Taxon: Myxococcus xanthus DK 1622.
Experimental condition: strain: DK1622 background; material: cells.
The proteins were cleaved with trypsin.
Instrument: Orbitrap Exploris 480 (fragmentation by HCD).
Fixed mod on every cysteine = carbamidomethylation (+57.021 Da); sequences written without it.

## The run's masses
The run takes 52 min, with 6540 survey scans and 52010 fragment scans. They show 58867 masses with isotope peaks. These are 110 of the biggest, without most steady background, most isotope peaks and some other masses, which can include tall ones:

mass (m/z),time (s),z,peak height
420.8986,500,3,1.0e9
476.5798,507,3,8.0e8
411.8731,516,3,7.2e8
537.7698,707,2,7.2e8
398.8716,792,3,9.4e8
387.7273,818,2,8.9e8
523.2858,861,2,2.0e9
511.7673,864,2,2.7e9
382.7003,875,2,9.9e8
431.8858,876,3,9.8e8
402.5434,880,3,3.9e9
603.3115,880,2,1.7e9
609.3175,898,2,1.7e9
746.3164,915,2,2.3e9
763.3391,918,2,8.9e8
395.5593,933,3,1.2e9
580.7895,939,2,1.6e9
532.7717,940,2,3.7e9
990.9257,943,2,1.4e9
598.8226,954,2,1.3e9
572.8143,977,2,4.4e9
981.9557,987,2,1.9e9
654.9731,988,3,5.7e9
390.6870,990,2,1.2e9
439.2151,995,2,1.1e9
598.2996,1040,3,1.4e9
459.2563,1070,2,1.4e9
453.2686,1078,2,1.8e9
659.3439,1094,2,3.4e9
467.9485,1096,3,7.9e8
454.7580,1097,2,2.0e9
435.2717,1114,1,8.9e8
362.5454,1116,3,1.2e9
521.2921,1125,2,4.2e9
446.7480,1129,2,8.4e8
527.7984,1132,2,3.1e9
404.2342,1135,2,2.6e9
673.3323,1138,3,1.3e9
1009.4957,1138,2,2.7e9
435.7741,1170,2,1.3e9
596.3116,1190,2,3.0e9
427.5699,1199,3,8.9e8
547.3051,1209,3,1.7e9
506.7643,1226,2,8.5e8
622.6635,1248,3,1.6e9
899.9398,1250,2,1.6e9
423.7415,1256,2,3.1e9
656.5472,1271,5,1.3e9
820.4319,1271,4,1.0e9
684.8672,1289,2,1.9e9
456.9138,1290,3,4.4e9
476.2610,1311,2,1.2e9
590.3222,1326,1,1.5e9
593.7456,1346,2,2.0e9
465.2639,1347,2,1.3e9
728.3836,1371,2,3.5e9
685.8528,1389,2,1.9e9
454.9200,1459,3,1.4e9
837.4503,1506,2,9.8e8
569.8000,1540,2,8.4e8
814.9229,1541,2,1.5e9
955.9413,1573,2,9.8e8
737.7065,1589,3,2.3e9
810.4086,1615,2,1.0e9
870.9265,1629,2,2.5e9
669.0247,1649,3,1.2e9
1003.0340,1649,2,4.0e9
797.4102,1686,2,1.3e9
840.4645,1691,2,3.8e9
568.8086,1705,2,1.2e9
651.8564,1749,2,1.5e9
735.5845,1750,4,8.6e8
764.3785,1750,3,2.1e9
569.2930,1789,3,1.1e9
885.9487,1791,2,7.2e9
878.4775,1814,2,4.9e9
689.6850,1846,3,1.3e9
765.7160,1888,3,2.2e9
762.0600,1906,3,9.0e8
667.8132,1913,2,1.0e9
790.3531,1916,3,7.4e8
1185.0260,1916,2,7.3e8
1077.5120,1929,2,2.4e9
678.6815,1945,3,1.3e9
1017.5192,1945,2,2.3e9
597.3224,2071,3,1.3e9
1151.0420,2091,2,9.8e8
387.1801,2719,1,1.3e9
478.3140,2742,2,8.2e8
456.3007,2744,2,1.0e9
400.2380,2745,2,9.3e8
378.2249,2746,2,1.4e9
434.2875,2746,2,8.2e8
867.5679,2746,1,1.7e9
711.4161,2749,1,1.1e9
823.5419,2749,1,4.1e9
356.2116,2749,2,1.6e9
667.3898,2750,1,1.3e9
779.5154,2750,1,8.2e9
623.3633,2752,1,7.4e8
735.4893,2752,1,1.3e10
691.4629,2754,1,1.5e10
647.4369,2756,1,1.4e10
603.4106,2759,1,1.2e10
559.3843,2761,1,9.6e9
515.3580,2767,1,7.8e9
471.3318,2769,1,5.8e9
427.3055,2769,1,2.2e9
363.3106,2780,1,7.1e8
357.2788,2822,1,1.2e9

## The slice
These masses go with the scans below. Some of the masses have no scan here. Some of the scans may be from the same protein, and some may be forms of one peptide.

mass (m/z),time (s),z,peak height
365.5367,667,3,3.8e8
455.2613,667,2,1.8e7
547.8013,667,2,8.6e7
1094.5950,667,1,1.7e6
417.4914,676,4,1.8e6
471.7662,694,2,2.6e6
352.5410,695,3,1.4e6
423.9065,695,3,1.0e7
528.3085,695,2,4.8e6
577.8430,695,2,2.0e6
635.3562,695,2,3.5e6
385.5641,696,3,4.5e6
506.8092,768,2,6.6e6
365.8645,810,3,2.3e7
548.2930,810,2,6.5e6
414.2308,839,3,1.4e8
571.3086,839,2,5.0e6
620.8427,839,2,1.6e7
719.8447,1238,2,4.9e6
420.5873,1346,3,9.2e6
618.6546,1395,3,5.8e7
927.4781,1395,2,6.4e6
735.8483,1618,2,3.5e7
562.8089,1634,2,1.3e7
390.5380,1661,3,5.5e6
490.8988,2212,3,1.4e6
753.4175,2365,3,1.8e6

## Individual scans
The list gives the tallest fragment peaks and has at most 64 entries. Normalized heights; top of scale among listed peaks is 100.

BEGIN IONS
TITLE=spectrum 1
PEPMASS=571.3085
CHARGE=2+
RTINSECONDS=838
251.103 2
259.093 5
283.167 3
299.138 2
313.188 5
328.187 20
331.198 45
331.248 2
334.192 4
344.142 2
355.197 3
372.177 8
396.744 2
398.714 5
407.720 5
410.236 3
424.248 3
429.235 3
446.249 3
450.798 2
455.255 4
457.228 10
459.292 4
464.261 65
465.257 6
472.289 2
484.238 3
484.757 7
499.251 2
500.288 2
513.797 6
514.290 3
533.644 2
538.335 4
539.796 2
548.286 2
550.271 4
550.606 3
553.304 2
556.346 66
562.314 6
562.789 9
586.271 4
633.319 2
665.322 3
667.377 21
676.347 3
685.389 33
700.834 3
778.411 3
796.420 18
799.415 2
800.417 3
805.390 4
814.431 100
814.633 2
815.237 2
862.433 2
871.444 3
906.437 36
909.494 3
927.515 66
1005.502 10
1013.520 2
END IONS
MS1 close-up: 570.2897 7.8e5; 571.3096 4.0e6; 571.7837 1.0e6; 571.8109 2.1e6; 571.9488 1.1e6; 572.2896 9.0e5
Matches:
1. DVIEEPKPSK [99%]
Assignments: 331.198 y3; 459.292 y4; 556.346 y5; 685.389 y6; 814.431 y7; 407.720 y7++; 927.515 y8; 464.261 y8++; 513.797 y9++; 328.187 b3; 457.228 b4; 586.271 b5; 313.188 y3-H2O; 538.335 y5-H2O; 667.377 y6-H2O; 334.192 y6-H2O++; 796.420 y7-H2O; 398.714 y7-H2O++; 455.255 y8-H2O++; 429.235 a4; 259.093 int(EE); 355.197 int(EPK); 372.177 int(IEE); 484.238 int(EEPK)

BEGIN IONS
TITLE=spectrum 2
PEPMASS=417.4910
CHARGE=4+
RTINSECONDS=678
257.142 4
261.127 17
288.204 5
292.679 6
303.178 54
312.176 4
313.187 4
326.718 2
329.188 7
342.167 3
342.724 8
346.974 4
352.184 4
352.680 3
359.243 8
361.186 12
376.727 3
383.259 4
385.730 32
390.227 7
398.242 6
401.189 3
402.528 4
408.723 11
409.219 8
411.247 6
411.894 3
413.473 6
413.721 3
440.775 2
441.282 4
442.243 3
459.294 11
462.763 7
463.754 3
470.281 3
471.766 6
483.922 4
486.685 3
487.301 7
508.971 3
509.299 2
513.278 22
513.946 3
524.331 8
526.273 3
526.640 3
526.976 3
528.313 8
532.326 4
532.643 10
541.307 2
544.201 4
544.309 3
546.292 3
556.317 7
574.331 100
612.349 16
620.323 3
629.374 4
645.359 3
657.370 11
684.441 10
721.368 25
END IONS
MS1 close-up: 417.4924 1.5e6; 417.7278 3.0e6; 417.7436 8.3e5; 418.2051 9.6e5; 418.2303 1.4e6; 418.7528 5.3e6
Matches:
1. AARVDVIEEPKPSKK [99%]
Assignments: 459.294 y4; 684.441 y6; 342.724 y6++; 471.766 y8++; 528.313 y9++; 508.971 y13+++; 532.643 y14+++; 513.278 b5; 257.142 b5++; 612.349 b6; 441.282 y4-H2O; 398.242 y7-H2O++; 462.763 y8-H2O++; 313.187 int(KPS); 442.243 int(ARVD)
Probable co-eluting peptide: LM[Oxidation]SQALR, 2+, precursor 417.73. Ions: 261.127 b2; 288.204 y2; 359.243 y3; 487.301 y4; 574.331 y5; 721.368 y6

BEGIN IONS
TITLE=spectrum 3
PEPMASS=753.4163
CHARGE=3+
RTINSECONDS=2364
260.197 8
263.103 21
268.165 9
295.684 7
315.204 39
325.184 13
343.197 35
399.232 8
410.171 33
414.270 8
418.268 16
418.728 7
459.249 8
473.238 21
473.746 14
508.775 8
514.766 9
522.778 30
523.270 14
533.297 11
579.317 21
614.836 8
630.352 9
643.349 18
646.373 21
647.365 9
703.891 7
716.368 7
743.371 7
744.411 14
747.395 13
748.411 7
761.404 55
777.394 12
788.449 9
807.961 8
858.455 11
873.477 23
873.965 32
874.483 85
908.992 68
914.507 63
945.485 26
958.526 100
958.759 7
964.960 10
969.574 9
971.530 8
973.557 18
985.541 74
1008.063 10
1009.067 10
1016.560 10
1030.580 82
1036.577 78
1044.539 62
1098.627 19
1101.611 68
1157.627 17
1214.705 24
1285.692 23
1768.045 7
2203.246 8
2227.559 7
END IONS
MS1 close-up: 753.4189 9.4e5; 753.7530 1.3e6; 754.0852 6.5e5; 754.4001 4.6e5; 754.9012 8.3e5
Matches: unknown
Some peaks fit a peptide that may have been co-isolated: DFFIAGLNALDGVR, 2+, precursor 754.40. Ions: 263.103 b2; 410.171 b3; 630.352 y6; 914.507 y9; 985.541 y10; 1098.627 y11

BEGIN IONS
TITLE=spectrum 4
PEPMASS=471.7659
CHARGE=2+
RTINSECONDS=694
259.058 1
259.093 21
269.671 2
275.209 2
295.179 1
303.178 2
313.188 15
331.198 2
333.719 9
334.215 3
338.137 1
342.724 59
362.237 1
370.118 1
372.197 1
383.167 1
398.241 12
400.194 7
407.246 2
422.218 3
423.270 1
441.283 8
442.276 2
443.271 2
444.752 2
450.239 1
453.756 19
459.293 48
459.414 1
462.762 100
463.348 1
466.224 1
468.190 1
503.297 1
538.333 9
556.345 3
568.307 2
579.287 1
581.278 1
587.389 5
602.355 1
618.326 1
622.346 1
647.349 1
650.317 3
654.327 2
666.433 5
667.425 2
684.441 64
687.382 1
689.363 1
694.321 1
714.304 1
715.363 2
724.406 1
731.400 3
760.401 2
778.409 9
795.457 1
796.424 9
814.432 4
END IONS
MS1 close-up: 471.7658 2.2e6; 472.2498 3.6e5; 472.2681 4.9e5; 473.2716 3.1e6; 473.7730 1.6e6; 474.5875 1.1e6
Compared with scan 2, the neutral mass is about 724.42 Da lighter. Shared peaks include scan 2's y4, y6 and y6++.
Matches:
1. EEPKPSKK [99%]
Assignments: 275.209 y2; 362.237 y3; 459.293 y4; 587.389 y5; 684.441 y6; 342.724 y6++; 407.246 y7++; 259.093 b2; 796.424 b7; 441.283 y4-H2O; 666.433 y6-H2O; 333.719 y6-H2O++; 334.215 y6-NH3++; 398.241 y7-H2O++; 338.137 b3-H2O; 650.317 b6-H2O; 778.409 b7-H2O; 462.762 precursor-H2O++; 295.179 int(KPS-H2O); 313.188 int(KPS); 538.333 int(PKPSK)

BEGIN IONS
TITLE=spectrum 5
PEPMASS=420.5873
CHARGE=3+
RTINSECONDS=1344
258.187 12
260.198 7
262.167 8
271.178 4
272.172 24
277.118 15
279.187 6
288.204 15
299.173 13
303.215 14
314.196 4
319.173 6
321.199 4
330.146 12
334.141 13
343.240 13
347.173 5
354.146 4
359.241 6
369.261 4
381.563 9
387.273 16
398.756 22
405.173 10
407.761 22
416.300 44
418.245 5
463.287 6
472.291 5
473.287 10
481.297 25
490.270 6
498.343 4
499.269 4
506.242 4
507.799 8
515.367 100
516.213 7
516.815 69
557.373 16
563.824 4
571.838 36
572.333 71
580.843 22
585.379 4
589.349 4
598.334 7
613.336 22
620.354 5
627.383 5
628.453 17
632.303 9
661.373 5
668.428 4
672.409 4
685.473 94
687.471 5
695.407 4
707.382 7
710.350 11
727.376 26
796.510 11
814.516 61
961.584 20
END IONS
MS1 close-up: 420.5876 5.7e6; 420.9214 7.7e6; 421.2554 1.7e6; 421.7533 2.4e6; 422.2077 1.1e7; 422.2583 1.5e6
Matches:
1. VQAFEGIVIRK [99%]
Assignments: 303.215 y2; 416.300 y3; 515.367 y4; 258.187 y4++; 628.453 y5; 685.473 y6; 343.240 y6++; 814.516 y7; 407.761 y7++; 961.584 y8; 481.297 y8++; 321.199 y8+++; 516.815 y9++; 580.843 y10++; 299.173 b3; 632.303 b6; 498.343 y4-NH3; 796.510 y7-H2O; 398.756 y7-H2O++; 472.291 y8-H2O++; 571.838 y10-H2O++; 572.333 y10-NH3++; 727.376 b7-H2O; 271.178 a3; 277.118 int(FE); 334.141 int(FEG); 347.173 int(QAF); 369.261 int(VIR)

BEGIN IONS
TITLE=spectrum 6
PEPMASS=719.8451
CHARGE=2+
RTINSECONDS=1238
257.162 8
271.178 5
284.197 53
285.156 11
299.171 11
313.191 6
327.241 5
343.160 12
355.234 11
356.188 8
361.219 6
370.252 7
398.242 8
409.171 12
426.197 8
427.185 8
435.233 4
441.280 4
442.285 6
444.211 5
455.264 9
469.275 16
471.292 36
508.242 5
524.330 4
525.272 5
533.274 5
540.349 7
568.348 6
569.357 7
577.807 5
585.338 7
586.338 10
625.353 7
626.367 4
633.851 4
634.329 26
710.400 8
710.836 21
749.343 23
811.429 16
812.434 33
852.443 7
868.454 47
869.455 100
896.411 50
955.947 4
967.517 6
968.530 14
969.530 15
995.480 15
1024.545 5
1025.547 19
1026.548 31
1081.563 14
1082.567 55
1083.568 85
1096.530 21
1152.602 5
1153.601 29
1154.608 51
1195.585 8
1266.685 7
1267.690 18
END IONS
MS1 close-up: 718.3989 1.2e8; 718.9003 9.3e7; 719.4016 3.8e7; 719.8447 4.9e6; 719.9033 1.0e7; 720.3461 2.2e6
Matches:
1. QDVTVFN[Deamidated]TGDSVR [95%]
Assignments: 361.219 y3; 533.274 y5; 749.343 y7; 896.411 y8; 995.480 y9; 1096.530 y10; 1195.585 y11; 343.160 b3; 444.211 b4; 257.162 y2-NH3; 426.197 b4-H2O; 427.185 b4-NH3; 525.272 b5-H2O; 710.836 precursor-H2O++

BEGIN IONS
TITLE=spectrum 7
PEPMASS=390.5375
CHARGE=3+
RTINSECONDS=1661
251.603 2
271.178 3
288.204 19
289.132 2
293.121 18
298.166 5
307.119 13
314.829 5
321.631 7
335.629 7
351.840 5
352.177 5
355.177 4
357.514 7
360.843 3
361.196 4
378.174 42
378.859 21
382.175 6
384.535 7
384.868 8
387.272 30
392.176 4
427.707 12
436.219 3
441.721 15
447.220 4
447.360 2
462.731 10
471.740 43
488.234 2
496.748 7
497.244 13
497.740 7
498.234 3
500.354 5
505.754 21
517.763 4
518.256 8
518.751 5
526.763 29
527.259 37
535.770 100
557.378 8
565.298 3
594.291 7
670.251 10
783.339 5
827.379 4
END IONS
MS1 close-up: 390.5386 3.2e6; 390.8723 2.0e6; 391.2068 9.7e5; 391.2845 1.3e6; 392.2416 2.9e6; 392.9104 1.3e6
Against scan 5, the neutral mass is about 90.15 Da lighter. Shifted by that mass, divided by the ion's charge: scan 5's y8++ to 436.219 (y7++ here), y9++ to 471.740 (y8++ here), y10++ to 535.770 (y9++ here).
Matches:
1. VQAFEGIVIR plus a calcium ion in place of two protons (+37.947 Da), site not determined [90%]
Assignments: 288.204 y2; 387.272 y3; 500.354 y4; 557.378 y5; 436.219 y7++; 471.740 y8++; 314.829 y8+++; 535.770 y9++; 357.514 y9+++; 670.251 b6; 783.339 b7; 427.707 y7-NH3++; 462.731 y8-H2O++; 526.763 y9-H2O++; 527.259 y9-NH3++; 271.178 a3; 384.535 precursor-H2O+++; 384.868 precursor-H2O+++ 13C

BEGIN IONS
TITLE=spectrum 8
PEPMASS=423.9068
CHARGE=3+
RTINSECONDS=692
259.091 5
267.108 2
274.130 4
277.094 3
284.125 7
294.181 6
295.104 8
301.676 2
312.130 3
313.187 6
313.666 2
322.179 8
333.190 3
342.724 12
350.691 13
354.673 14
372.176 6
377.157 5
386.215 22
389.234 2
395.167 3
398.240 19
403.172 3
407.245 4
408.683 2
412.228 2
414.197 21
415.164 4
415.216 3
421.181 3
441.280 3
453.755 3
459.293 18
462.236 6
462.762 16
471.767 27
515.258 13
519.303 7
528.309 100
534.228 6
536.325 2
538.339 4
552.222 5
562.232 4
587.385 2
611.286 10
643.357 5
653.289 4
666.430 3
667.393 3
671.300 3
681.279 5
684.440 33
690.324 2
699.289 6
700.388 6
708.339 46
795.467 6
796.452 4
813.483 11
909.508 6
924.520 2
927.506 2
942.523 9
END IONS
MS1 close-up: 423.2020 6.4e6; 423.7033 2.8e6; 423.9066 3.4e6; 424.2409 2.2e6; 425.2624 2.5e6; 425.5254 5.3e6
Compared with scan 1, the neutral mass is about 128.10 Da heavier. Moved by the same mass: scan 1's y3 to 459.293 (y4 here), y4 to 587.385 (y5 here), y5 to 684.440 (y6 here), y6 to 813.483 (y7 here), y7 to 942.523 (y8 here).
Matches:
1. DVIEEPKPSKK [99%]
Assignments: 459.293 y4; 587.385 y5; 684.440 y6; 342.724 y6++; 813.483 y7; 407.245 y7++; 942.523 y8; 471.767 y8++; 528.309 y9++; 441.280 y4-H2O; 666.430 y6-H2O; 795.467 y7-H2O; 796.452 y7-NH3; 398.240 y7-H2O++; 924.520 y8-H2O; 462.762 y8-H2O++; 519.303 y9-H2O++; 259.091 int(EE); 313.187 int(KPS); 372.176 int(IEE); 538.339 int(PKPSK)

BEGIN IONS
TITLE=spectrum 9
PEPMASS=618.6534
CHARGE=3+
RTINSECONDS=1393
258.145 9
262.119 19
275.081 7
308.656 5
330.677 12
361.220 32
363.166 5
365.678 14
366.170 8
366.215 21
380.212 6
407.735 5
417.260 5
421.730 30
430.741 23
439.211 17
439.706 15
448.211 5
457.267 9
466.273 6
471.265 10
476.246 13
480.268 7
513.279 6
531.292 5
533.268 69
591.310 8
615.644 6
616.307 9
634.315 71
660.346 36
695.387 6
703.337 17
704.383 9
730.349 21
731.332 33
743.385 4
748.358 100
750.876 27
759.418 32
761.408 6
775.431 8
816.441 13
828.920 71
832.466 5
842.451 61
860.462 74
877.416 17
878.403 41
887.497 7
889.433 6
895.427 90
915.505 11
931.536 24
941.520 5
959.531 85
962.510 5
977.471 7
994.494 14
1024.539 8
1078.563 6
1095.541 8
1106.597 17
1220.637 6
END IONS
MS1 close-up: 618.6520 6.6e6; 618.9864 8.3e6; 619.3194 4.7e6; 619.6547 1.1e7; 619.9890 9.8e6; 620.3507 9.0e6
Matches:
1. FLRQDVTVFNTGDSVR [99%]
Assignments: 361.220 y3; 476.246 y4; 533.268 y5; 634.315 y6; 748.358 y7; 895.427 y8; 994.494 y9; 1095.541 y10; 417.260 b3; 660.346 b5; 330.677 b5++; 759.418 b6; 380.212 b6++; 860.462 b7; 959.531 b8; 480.268 b8++; 1106.597 b9; 1220.637 b10; 616.307 y6-H2O; 308.656 y6-H2O++; 730.349 y7-H2O; 731.332 y7-NH3; 365.678 y7-H2O++; 366.170 y7-NH3++; 877.416 y8-H2O; 878.403 y8-NH3; 439.211 y8-H2O++; 439.706 y8-NH3++; 977.471 y9-NH3; 842.451 b7-H2O; 421.730 b7-H2O++; 941.520 b8-H2O; 471.265 b8-H2O++; 832.466 a7; 931.536 a8; 262.119 int(FN); 363.166 int(FNT); 513.279 int(LRQD)

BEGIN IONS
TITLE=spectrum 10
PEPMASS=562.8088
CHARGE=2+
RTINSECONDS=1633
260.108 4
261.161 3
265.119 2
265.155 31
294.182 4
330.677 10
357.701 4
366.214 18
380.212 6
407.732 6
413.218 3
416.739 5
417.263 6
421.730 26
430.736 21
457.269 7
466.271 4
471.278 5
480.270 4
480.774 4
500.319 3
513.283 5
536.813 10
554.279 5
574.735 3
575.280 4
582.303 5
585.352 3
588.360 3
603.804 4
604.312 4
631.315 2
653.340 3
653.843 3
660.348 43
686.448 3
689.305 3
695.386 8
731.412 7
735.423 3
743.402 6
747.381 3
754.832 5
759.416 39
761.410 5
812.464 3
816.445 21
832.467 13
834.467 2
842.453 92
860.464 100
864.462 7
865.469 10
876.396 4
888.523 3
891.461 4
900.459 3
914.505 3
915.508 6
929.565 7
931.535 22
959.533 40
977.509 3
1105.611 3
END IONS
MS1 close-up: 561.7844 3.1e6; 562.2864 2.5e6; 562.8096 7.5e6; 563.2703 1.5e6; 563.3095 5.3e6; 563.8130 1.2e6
Against scan 9, the neutral mass is about 729.34 Da lighter. Shared peaks include that scan's b3, b5, b5++, b6, b6++, b7, b8 and b8++. Shifted by that mass: scan 9's y9 to 265.155 (y2 here).
Matches:
1. FLRQDVTVF [98%]
Assignments: 265.155 y2; 864.462 y7; 261.161 b2; 417.263 b3; 660.348 b5; 330.677 b5++; 759.416 b6; 380.212 b6++; 860.464 b7; 430.736 b7++; 959.533 b8; 480.270 b8++; 842.453 b7-H2O; 421.730 b7-H2O++; 832.467 a7; 931.535 a8; 513.283 int(LRQD); 480.774 b8++ 13C

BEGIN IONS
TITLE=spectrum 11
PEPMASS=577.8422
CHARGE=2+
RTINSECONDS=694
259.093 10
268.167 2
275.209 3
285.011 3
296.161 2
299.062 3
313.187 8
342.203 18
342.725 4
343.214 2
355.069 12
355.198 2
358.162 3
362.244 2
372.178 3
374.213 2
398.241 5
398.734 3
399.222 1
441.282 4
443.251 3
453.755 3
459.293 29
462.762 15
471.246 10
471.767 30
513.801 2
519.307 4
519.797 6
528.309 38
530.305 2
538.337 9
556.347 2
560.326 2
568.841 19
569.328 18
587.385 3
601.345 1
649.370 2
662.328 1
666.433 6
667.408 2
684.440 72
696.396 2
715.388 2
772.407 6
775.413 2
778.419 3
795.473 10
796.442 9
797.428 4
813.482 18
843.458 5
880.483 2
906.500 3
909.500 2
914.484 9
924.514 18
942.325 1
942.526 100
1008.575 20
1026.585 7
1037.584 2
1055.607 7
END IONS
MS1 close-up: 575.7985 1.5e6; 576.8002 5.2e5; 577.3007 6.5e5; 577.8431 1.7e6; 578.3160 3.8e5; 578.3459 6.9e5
Against scan 8, this peptide measures about 115.03 Da lighter. The two peak together, so the shorter may have broken off the longer in the ion source. Recurring here: scan 8's y4, y5, y6, y6++, y7, y8, y8++ and y9++.
Matches:
1. VIEEPKPSKK [99%]
Assignments: 275.209 y2; 362.244 y3; 459.293 y4; 587.385 y5; 684.440 y6; 342.725 y6++; 813.482 y7; 942.526 y8; 471.767 y8++; 1055.607 y9; 528.309 y9++; 342.203 b3; 471.246 b4; 696.396 b6; 880.483 b8; 1008.575 b9; 441.282 y4-H2O; 666.433 y6-H2O; 795.473 y7-H2O; 398.241 y7-H2O++; 398.734 y7-NH3++; 924.514 y8-H2O; 462.762 y8-H2O++; 519.307 y9-H2O++; 519.797 y9-NH3++; 443.251 a4; 568.841 precursor-H2O++; 569.328 precursor-NH3++; 259.093 int(EE); 313.187 int(KPS); 355.198 int(EPK); 372.178 int(IEE); 538.337 int(PKPSK)

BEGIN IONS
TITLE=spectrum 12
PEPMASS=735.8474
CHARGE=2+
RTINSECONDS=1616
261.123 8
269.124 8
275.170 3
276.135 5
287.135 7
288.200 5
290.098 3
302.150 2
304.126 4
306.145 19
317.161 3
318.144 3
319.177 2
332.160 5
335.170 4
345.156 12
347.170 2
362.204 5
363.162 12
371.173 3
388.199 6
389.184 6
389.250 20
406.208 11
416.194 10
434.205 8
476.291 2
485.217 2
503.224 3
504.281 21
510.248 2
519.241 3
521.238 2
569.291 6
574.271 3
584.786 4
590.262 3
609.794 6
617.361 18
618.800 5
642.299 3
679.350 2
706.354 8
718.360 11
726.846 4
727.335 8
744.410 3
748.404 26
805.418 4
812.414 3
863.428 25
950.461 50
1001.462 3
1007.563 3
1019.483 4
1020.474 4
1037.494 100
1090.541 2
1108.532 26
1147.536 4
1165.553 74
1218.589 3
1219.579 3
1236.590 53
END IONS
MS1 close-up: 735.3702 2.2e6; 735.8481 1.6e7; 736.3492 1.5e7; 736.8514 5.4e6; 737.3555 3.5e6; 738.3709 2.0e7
Matches:
1. SFAGASSDMLDTIR [99%]
Assignments: 288.200 y2; 389.250 y3; 504.281 y4; 617.361 y5; 748.404 y6; 863.428 y7; 950.461 y8; 1037.494 y9; 1108.532 y10; 1165.553 y11; 1236.590 y12; 618.800 y12++; 306.145 b3; 363.162 b4; 434.205 b5; 521.238 b6; 1019.483 y9-H2O; 1020.474 y9-NH3; 510.248 y9-H2O++; 1147.536 y11-H2O; 574.271 y11-H2O++; 1218.589 y12-H2O; 609.794 y12-H2O++; 345.156 b4-H2O; 416.194 b5-H2O; 503.224 b6-H2O; 590.262 b7-H2O; 335.170 a4; 406.208 a5; 726.846 precursor-H2O++; 727.335 precursor-NH3++; 276.135 int(FAG); 287.135 int(AGAS); 290.098 int(SSD); 347.170 int(FAGA)

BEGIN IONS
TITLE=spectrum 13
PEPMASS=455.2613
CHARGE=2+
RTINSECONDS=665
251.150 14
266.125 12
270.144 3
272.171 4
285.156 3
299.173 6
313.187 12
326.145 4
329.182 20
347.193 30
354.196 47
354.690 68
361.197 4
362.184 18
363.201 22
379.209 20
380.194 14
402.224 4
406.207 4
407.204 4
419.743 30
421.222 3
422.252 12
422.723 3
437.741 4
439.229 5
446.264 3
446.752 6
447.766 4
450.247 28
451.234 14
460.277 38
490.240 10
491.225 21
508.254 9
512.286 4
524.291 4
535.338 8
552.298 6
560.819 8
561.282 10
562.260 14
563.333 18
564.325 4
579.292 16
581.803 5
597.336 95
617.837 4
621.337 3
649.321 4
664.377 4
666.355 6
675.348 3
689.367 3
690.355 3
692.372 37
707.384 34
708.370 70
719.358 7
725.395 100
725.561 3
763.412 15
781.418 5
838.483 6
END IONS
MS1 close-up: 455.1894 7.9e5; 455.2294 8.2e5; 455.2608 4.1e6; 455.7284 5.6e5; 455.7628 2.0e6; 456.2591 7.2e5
Matches:
1. AIQHIEAK [99%]
Assignments: 347.193 y3; 460.277 y4; 597.336 y5; 299.173 y5++; 725.395 y6; 363.201 y6++; 838.483 y7; 419.743 y7++; 313.187 b3; 450.247 b4; 563.333 b5; 692.372 b6; 763.412 b7; 329.182 y3-H2O; 707.384 y6-H2O; 708.370 y6-NH3; 354.196 y6-H2O++; 354.690 y6-NH3++; 675.348 b6-NH3; 422.252 a4; 535.338 a5; 664.377 a6; 446.752 precursor-NH3++; 251.150 int(HI); 266.125 int(QH); 362.184 int(HIE-H2O); 379.209 int(IQH); 380.194 int(HIE); 508.254 int(QHIE)

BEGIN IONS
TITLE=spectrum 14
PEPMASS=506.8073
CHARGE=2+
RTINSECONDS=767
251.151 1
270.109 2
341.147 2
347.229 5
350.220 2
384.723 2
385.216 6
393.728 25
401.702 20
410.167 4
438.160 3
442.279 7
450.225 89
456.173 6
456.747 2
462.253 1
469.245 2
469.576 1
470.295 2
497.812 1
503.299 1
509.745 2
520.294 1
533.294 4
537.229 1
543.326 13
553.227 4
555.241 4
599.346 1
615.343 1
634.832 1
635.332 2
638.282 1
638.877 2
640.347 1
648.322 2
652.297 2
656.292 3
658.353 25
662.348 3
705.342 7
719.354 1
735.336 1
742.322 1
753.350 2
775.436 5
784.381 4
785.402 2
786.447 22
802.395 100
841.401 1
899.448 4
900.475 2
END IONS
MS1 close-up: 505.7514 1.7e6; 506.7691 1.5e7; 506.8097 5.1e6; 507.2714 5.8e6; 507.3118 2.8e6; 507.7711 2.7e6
Matches:
1. LLKDTPAVR [90%]
Assignments: 442.279 y4; 543.326 y5; 658.353 y6; 786.447 y7; 393.728 y7++; 470.295 b4; 640.347 y6-H2O; 384.723 y7-H2O++; 385.216 y7-NH3++
Probable co-eluting peptide: LPPGDADVTK, 2+, precursor 506.77. Ions: 347.229 y3; 462.253 y4; 533.294 y5; 648.322 y6; 705.342 y7; 802.395 y8; 899.448 y9

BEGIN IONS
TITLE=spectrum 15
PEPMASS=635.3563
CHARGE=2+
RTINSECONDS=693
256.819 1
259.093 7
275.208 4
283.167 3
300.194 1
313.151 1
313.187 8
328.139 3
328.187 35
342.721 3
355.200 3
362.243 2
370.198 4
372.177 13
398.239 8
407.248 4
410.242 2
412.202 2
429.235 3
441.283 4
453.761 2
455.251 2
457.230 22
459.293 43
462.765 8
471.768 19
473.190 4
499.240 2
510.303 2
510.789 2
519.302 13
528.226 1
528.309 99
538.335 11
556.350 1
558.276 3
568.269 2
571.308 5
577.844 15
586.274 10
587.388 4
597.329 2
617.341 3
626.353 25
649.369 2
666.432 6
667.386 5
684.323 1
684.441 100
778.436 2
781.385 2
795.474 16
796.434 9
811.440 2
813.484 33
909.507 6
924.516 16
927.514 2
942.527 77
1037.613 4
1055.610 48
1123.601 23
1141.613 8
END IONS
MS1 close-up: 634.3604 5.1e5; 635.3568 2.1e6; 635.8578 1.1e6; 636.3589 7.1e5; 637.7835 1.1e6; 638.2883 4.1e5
Same neutral mass as scan 8, at another charge and at about the same time. Shared peaks include that scan's y5, y6, y6++, y7, y7++, y8, y8++ and y9++.
Matches:
1. DVIEEPKPSKK [99%]
Assignments: 275.208 y2; 362.243 y3; 459.293 y4; 587.388 y5; 684.441 y6; 342.721 y6++; 813.484 y7; 407.248 y7++; 942.527 y8; 471.768 y8++; 1055.610 y9; 528.309 y9++; 577.844 y10++; 328.187 b3; 457.230 b4; 586.274 b5; 1123.601 b10; 441.283 y4-H2O; 666.432 y6-H2O; 795.474 y7-H2O; 398.239 y7-H2O++; 924.516 y8-H2O; 462.765 y8-H2O++; 519.302 y9-H2O++; 300.194 a3; 429.235 a4; 558.276 a5; 626.353 precursor-H2O++; 259.093 int(EE); 313.187 int(KPS); 355.200 int(EPK); 372.177 int(IEE); 410.242 int(PKPS); 538.335 int(PKPSK)

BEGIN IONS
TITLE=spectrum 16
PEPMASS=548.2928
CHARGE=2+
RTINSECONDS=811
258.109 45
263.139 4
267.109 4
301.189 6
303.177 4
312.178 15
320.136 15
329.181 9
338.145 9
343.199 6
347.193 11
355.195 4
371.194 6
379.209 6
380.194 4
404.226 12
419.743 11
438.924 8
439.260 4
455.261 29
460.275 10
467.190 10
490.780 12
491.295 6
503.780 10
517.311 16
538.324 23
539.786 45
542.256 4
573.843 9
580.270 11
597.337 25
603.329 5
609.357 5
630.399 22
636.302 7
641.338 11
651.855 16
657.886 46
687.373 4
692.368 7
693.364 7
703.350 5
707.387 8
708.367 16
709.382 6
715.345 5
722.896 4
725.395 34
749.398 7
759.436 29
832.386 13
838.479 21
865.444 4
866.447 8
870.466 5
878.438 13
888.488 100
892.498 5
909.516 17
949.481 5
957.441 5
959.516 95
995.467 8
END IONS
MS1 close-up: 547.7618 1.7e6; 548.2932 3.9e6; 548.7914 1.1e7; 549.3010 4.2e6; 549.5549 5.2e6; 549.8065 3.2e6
Against scan 13, this peptide measures about 186.06 Da heavier. Recurring here: scan 13's y3, y4, y5, y6, y7 and y7++. Shifted by that mass: scan 13's b5 to 749.398 (b7 here), b6 to 878.438 (b8 here), b7 to 949.481 (b9 here).
Matches:
1. N[Deamidated]AAIQHIEAK [99%]
Assignments: 347.193 y3; 460.275 y4; 597.337 y5; 725.395 y6; 838.479 y7; 419.743 y7++; 909.516 y8; 455.261 y8++; 490.780 y9++; 258.109 b3; 371.194 b4; 749.398 b7; 878.438 b8; 949.481 b9; 329.181 y3-H2O; 707.387 y6-H2O; 708.367 y6-NH3; 892.498 y8-NH3; 343.199 a4; 379.209 int(IQH); 380.194 int(HIE)

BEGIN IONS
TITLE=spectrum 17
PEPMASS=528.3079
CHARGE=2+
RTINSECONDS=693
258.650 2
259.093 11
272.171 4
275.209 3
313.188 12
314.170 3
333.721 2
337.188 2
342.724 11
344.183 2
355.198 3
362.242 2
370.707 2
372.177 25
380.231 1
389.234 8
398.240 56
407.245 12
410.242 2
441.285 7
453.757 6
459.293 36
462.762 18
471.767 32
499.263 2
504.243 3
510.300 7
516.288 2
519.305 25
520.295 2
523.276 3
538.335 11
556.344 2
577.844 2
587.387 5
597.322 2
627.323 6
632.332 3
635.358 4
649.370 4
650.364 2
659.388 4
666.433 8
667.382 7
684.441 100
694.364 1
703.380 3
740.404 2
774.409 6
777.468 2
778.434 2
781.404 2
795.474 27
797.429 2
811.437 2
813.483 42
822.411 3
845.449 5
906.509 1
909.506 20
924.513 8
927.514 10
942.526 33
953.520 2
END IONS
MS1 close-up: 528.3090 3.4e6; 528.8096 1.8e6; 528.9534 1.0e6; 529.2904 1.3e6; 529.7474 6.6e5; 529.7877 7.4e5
Against scan 11, this peptide measures about 99.07 Da lighter. The two peak together, so the shorter may have broken off the longer in the ion source. The peaks in common include that scan's y3, y4, y5, y6, y6++, y7, y8 and y8++. Shifted by that mass: that scan's b4 to 372.177 (b3 here), b6 to 597.322 (b5 here), b8 to 781.404 (b7 here), b9 to 909.506 (b8 here).
Matches:
1. IEEPKPSKK [99%]
Assignments: 275.209 y2; 362.242 y3; 459.293 y4; 587.387 y5; 684.441 y6; 342.724 y6++; 813.483 y7; 407.245 y7++; 942.526 y8; 471.767 y8++; 372.177 b3; 597.322 b5; 781.404 b7; 909.506 b8; 441.285 y4-H2O; 666.433 y6-H2O; 333.721 y6-H2O++; 795.474 y7-H2O; 398.240 y7-H2O++; 924.513 y8-H2O; 462.762 y8-H2O++; 344.183 a3; 519.305 precursor-H2O++; 259.093 int(EE); 313.188 int(KPS); 337.188 int(EPK-H2O); 355.198 int(EPK); 410.242 int(PKPS); 538.335 int(PKPSK)

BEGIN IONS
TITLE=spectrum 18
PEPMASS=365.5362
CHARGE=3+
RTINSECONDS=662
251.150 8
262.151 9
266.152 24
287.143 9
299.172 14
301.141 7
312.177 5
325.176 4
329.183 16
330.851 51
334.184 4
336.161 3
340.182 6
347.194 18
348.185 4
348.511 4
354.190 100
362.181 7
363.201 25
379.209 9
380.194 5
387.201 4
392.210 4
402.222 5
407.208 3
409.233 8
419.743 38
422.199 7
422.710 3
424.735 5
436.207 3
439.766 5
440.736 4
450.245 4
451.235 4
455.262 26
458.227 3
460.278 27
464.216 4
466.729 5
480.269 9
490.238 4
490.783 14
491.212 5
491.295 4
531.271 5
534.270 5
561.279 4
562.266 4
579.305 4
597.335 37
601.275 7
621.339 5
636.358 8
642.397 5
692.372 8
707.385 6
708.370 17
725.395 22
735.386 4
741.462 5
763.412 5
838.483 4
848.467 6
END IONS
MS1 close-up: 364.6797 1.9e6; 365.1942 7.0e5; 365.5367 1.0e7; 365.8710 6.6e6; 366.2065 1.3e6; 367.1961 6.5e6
Against scan 16, the neutral mass is about 0.98 Da lighter. The peaks in common include scan 16's y3, y4, y5, y6, y7, y7++, y8++ and y9++.
Matches:
1. NAAIQHIEAK [99%]
Assignments: 347.194 y3; 460.278 y4; 597.335 y5; 299.172 y5++; 725.395 y6; 363.201 y6++; 838.483 y7; 419.743 y7++; 455.262 y8++; 490.783 y9++; 329.183 y3-H2O; 707.385 y6-H2O; 708.370 y6-NH3; 251.150 int(HI); 362.181 int(HIE-H2O); 379.209 int(IQH); 380.194 int(HIE); 450.245 int(AIQH)

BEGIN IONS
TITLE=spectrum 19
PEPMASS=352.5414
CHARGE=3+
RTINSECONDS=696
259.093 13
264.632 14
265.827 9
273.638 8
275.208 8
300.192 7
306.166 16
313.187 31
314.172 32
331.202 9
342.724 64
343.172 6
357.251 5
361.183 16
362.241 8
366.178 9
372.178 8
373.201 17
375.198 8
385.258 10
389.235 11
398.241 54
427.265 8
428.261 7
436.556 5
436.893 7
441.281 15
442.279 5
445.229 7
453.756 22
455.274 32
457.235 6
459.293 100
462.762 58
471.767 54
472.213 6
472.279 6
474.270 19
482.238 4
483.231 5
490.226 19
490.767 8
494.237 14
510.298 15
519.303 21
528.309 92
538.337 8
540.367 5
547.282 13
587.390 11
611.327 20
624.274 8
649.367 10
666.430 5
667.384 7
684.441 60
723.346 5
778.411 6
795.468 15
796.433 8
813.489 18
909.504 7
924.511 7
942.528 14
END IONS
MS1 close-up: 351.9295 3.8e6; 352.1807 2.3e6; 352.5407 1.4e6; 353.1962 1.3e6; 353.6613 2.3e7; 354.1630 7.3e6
The same neutral mass as scan 17, in a different charge state and at about the same time. The peaks in common include that scan's y3, y4, y5, y6, y6++, y7, y8 and y8++.
Matches:
1. IEEPKPSKK [99%]
Assignments: 275.208 y2; 362.241 y3; 459.293 y4; 587.390 y5; 684.441 y6; 342.724 y6++; 813.489 y7; 942.528 y8; 471.767 y8++; 372.178 b3; 909.504 b8; 441.281 y4-H2O; 666.430 y6-H2O; 795.468 y7-H2O; 398.241 y7-H2O++; 924.511 y8-H2O; 462.762 y8-H2O++; 528.309 precursor++; 259.093 int(EE); 313.187 int(KPS); 538.337 int(PKPSK)

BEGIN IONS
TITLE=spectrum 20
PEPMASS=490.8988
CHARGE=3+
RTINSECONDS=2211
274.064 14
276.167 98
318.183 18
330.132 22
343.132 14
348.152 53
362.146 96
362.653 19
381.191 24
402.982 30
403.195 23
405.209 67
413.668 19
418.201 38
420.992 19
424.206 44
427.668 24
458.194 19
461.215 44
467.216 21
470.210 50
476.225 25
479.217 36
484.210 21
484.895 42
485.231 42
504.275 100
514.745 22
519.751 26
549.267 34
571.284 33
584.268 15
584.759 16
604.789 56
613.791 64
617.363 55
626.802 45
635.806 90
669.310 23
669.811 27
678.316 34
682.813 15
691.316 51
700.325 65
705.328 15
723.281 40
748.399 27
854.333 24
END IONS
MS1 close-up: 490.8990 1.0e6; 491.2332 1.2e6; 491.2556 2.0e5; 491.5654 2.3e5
The same neutral mass as scan 12, at another charge, but 10 min later. Recurring here: that scan's y4, y5 and y6.
Matches:
1. SFAGASSDMLDTIR [60%]
Assignments: 504.275 y4; 617.363 y5; 748.399 y6; 854.333 b9; 467.216 y8-NH3++; 484.895 precursor-H2O+++; 485.231 precursor-NH3+++

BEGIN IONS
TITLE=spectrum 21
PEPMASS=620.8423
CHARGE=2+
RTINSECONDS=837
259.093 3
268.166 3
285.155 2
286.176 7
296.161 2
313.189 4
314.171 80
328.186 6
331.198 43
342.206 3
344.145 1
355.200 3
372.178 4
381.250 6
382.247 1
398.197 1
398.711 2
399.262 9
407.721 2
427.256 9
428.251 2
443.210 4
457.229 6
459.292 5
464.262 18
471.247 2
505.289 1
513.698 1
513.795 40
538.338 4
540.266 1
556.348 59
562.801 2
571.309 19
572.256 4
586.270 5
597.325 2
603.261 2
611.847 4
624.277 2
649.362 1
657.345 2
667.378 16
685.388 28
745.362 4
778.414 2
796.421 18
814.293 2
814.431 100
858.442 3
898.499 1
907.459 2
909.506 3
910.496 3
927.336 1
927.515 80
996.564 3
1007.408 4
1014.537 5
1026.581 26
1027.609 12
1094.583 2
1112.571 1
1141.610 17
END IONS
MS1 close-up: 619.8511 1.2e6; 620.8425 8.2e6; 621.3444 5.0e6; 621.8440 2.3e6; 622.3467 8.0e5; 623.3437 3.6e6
Relative to scan 1, this peptide measures about 99.07 Da heavier. The two peak together, so the shorter may have broken off the longer in the ion source. Shared peaks include scan 1's y4, y5, y6, y7, y7++, y8, y8++ and y9++. Moved by the same mass: that scan's b3 to 427.256 (b4 here).
Matches:
1. VDVIEEPKPSK [99%]
Assignments: 331.198 y3; 459.292 y4; 556.348 y5; 685.388 y6; 814.431 y7; 407.721 y7++; 927.515 y8; 464.262 y8++; 1026.581 y9; 513.795 y9++; 1141.610 y10; 571.309 y10++; 314.171 b3; 427.256 b4; 910.496 b8; 1094.583 b10; 313.189 y3-H2O; 538.338 y5-H2O; 667.378 y6-H2O; 796.421 y7-H2O; 398.711 y7-H2O++; 909.506 y8-H2O; 562.801 y10-NH3++; 296.161 b3-H2O; 286.176 a3; 399.262 a4; 259.093 int(EE); 328.186 int(DVI); 355.200 int(EPK); 372.178 int(IEE); 457.229 int(DVIE); 471.247 int(VIEE)

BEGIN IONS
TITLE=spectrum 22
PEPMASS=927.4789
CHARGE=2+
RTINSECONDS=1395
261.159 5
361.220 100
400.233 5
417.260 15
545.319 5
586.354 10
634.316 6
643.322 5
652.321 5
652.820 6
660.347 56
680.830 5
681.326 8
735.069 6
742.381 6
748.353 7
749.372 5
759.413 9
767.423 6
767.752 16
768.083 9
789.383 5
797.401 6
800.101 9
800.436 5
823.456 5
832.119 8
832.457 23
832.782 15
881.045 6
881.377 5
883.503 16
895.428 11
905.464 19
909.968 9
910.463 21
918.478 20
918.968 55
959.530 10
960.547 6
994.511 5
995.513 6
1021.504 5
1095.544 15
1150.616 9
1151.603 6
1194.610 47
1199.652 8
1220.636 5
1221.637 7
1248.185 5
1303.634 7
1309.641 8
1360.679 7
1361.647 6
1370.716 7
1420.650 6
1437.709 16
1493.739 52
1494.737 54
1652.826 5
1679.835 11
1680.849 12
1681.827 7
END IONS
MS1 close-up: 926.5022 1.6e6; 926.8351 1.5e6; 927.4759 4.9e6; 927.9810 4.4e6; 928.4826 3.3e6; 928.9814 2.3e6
Same neutral mass as scan 9, in a different charge state and at about the same time. Recurring here: that scan's b6, b8, b10, y3, y6, y7, y8 and y10.
Matches:
1. FLRQDVTVFNTGDSVR [99%]
Assignments: 361.220 y3; 634.316 y6; 748.353 y7; 895.428 y8; 1095.544 y10; 1194.610 y11; 1309.641 y12; 1437.709 y13; 797.401 y14++; 261.159 b2; 417.260 b3; 545.319 b4; 660.347 b5; 759.413 b6; 959.530 b8; 1220.636 b10; 1493.739 b13; 1679.835 b15; 400.233 b3-NH3; 643.322 b5-NH3; 742.381 b6-NH3; 918.478 precursor-H2O++; 918.968 precursor-NH3++; 1221.637 b10 13C; 1494.737 b13 13C; 1680.849 b15 13C

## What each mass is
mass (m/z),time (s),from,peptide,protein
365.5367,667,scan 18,NAAIQHIEAK,rplS
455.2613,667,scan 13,AIQHIEAK,rplS
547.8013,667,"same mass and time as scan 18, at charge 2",NAAIQHIEAK,rplS
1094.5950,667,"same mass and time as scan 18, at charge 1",NAAIQHIEAK,rplS
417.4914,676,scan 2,AARVDVIEEPKPSKK,rplS
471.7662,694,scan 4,EEPKPSKK,rplS
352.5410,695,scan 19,IEEPKPSKK,rplS
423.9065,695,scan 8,DVIEEPKPSKK,rplS
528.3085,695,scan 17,IEEPKPSKK,rplS
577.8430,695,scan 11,VIEEPKPSKK,rplS
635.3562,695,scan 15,DVIEEPKPSKK,rplS
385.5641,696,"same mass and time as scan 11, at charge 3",VIEEPKPSKK,rplS
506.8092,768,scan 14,LLKDTPAVR,rpmD
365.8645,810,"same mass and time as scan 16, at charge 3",N[Deamidated]AAIQHIEAK,rplS
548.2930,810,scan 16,N[Deamidated]AAIQHIEAK,rplS
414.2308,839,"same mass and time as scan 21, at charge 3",VDVIEEPKPSK,rplS
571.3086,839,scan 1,DVIEEPKPSK,rplS
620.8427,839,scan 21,VDVIEEPKPSK,rplS
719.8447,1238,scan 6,QDVTVFN[Deamidated]TGDSVR,rplS
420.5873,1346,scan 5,VQAFEGIVIRK,rplS
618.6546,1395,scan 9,FLRQDVTVFNTGDSVR,rplS
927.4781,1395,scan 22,FLRQDVTVFNTGDSVR,rplS
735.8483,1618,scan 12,SFAGASSDMLDTIR,rpmD
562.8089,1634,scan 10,FLRQDVTVF,rplS
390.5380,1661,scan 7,"VQAFEGIVIR and a calcium ion in place of two protons (+37.947 Da), position not fixed by the fragments",rplS
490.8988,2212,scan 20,SFAGASSDMLDTIR (uncertain),"rpmD, if the peptide is right"
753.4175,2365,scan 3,not assigned,-

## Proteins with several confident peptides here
- Scans 1, 2, 4, 5, 6, 7, 8, 9, 10, 11, 13, 15, 16, 17, 18, 19, 21 and 22: 14 peptides of Large ribosomal subunit protein bL19 (rplS, Q1D6I1). These scans cover residues 3-28, 41-51 and 108-122 of its 127 residues.
- Scans 12 and 14: 2 peptides of Large ribosomal subunit protein uL30 (rpmD, Q1D757). These scans cover residues 10-23 and 35-43 of its 89 residues. Scan 20 may belong here too.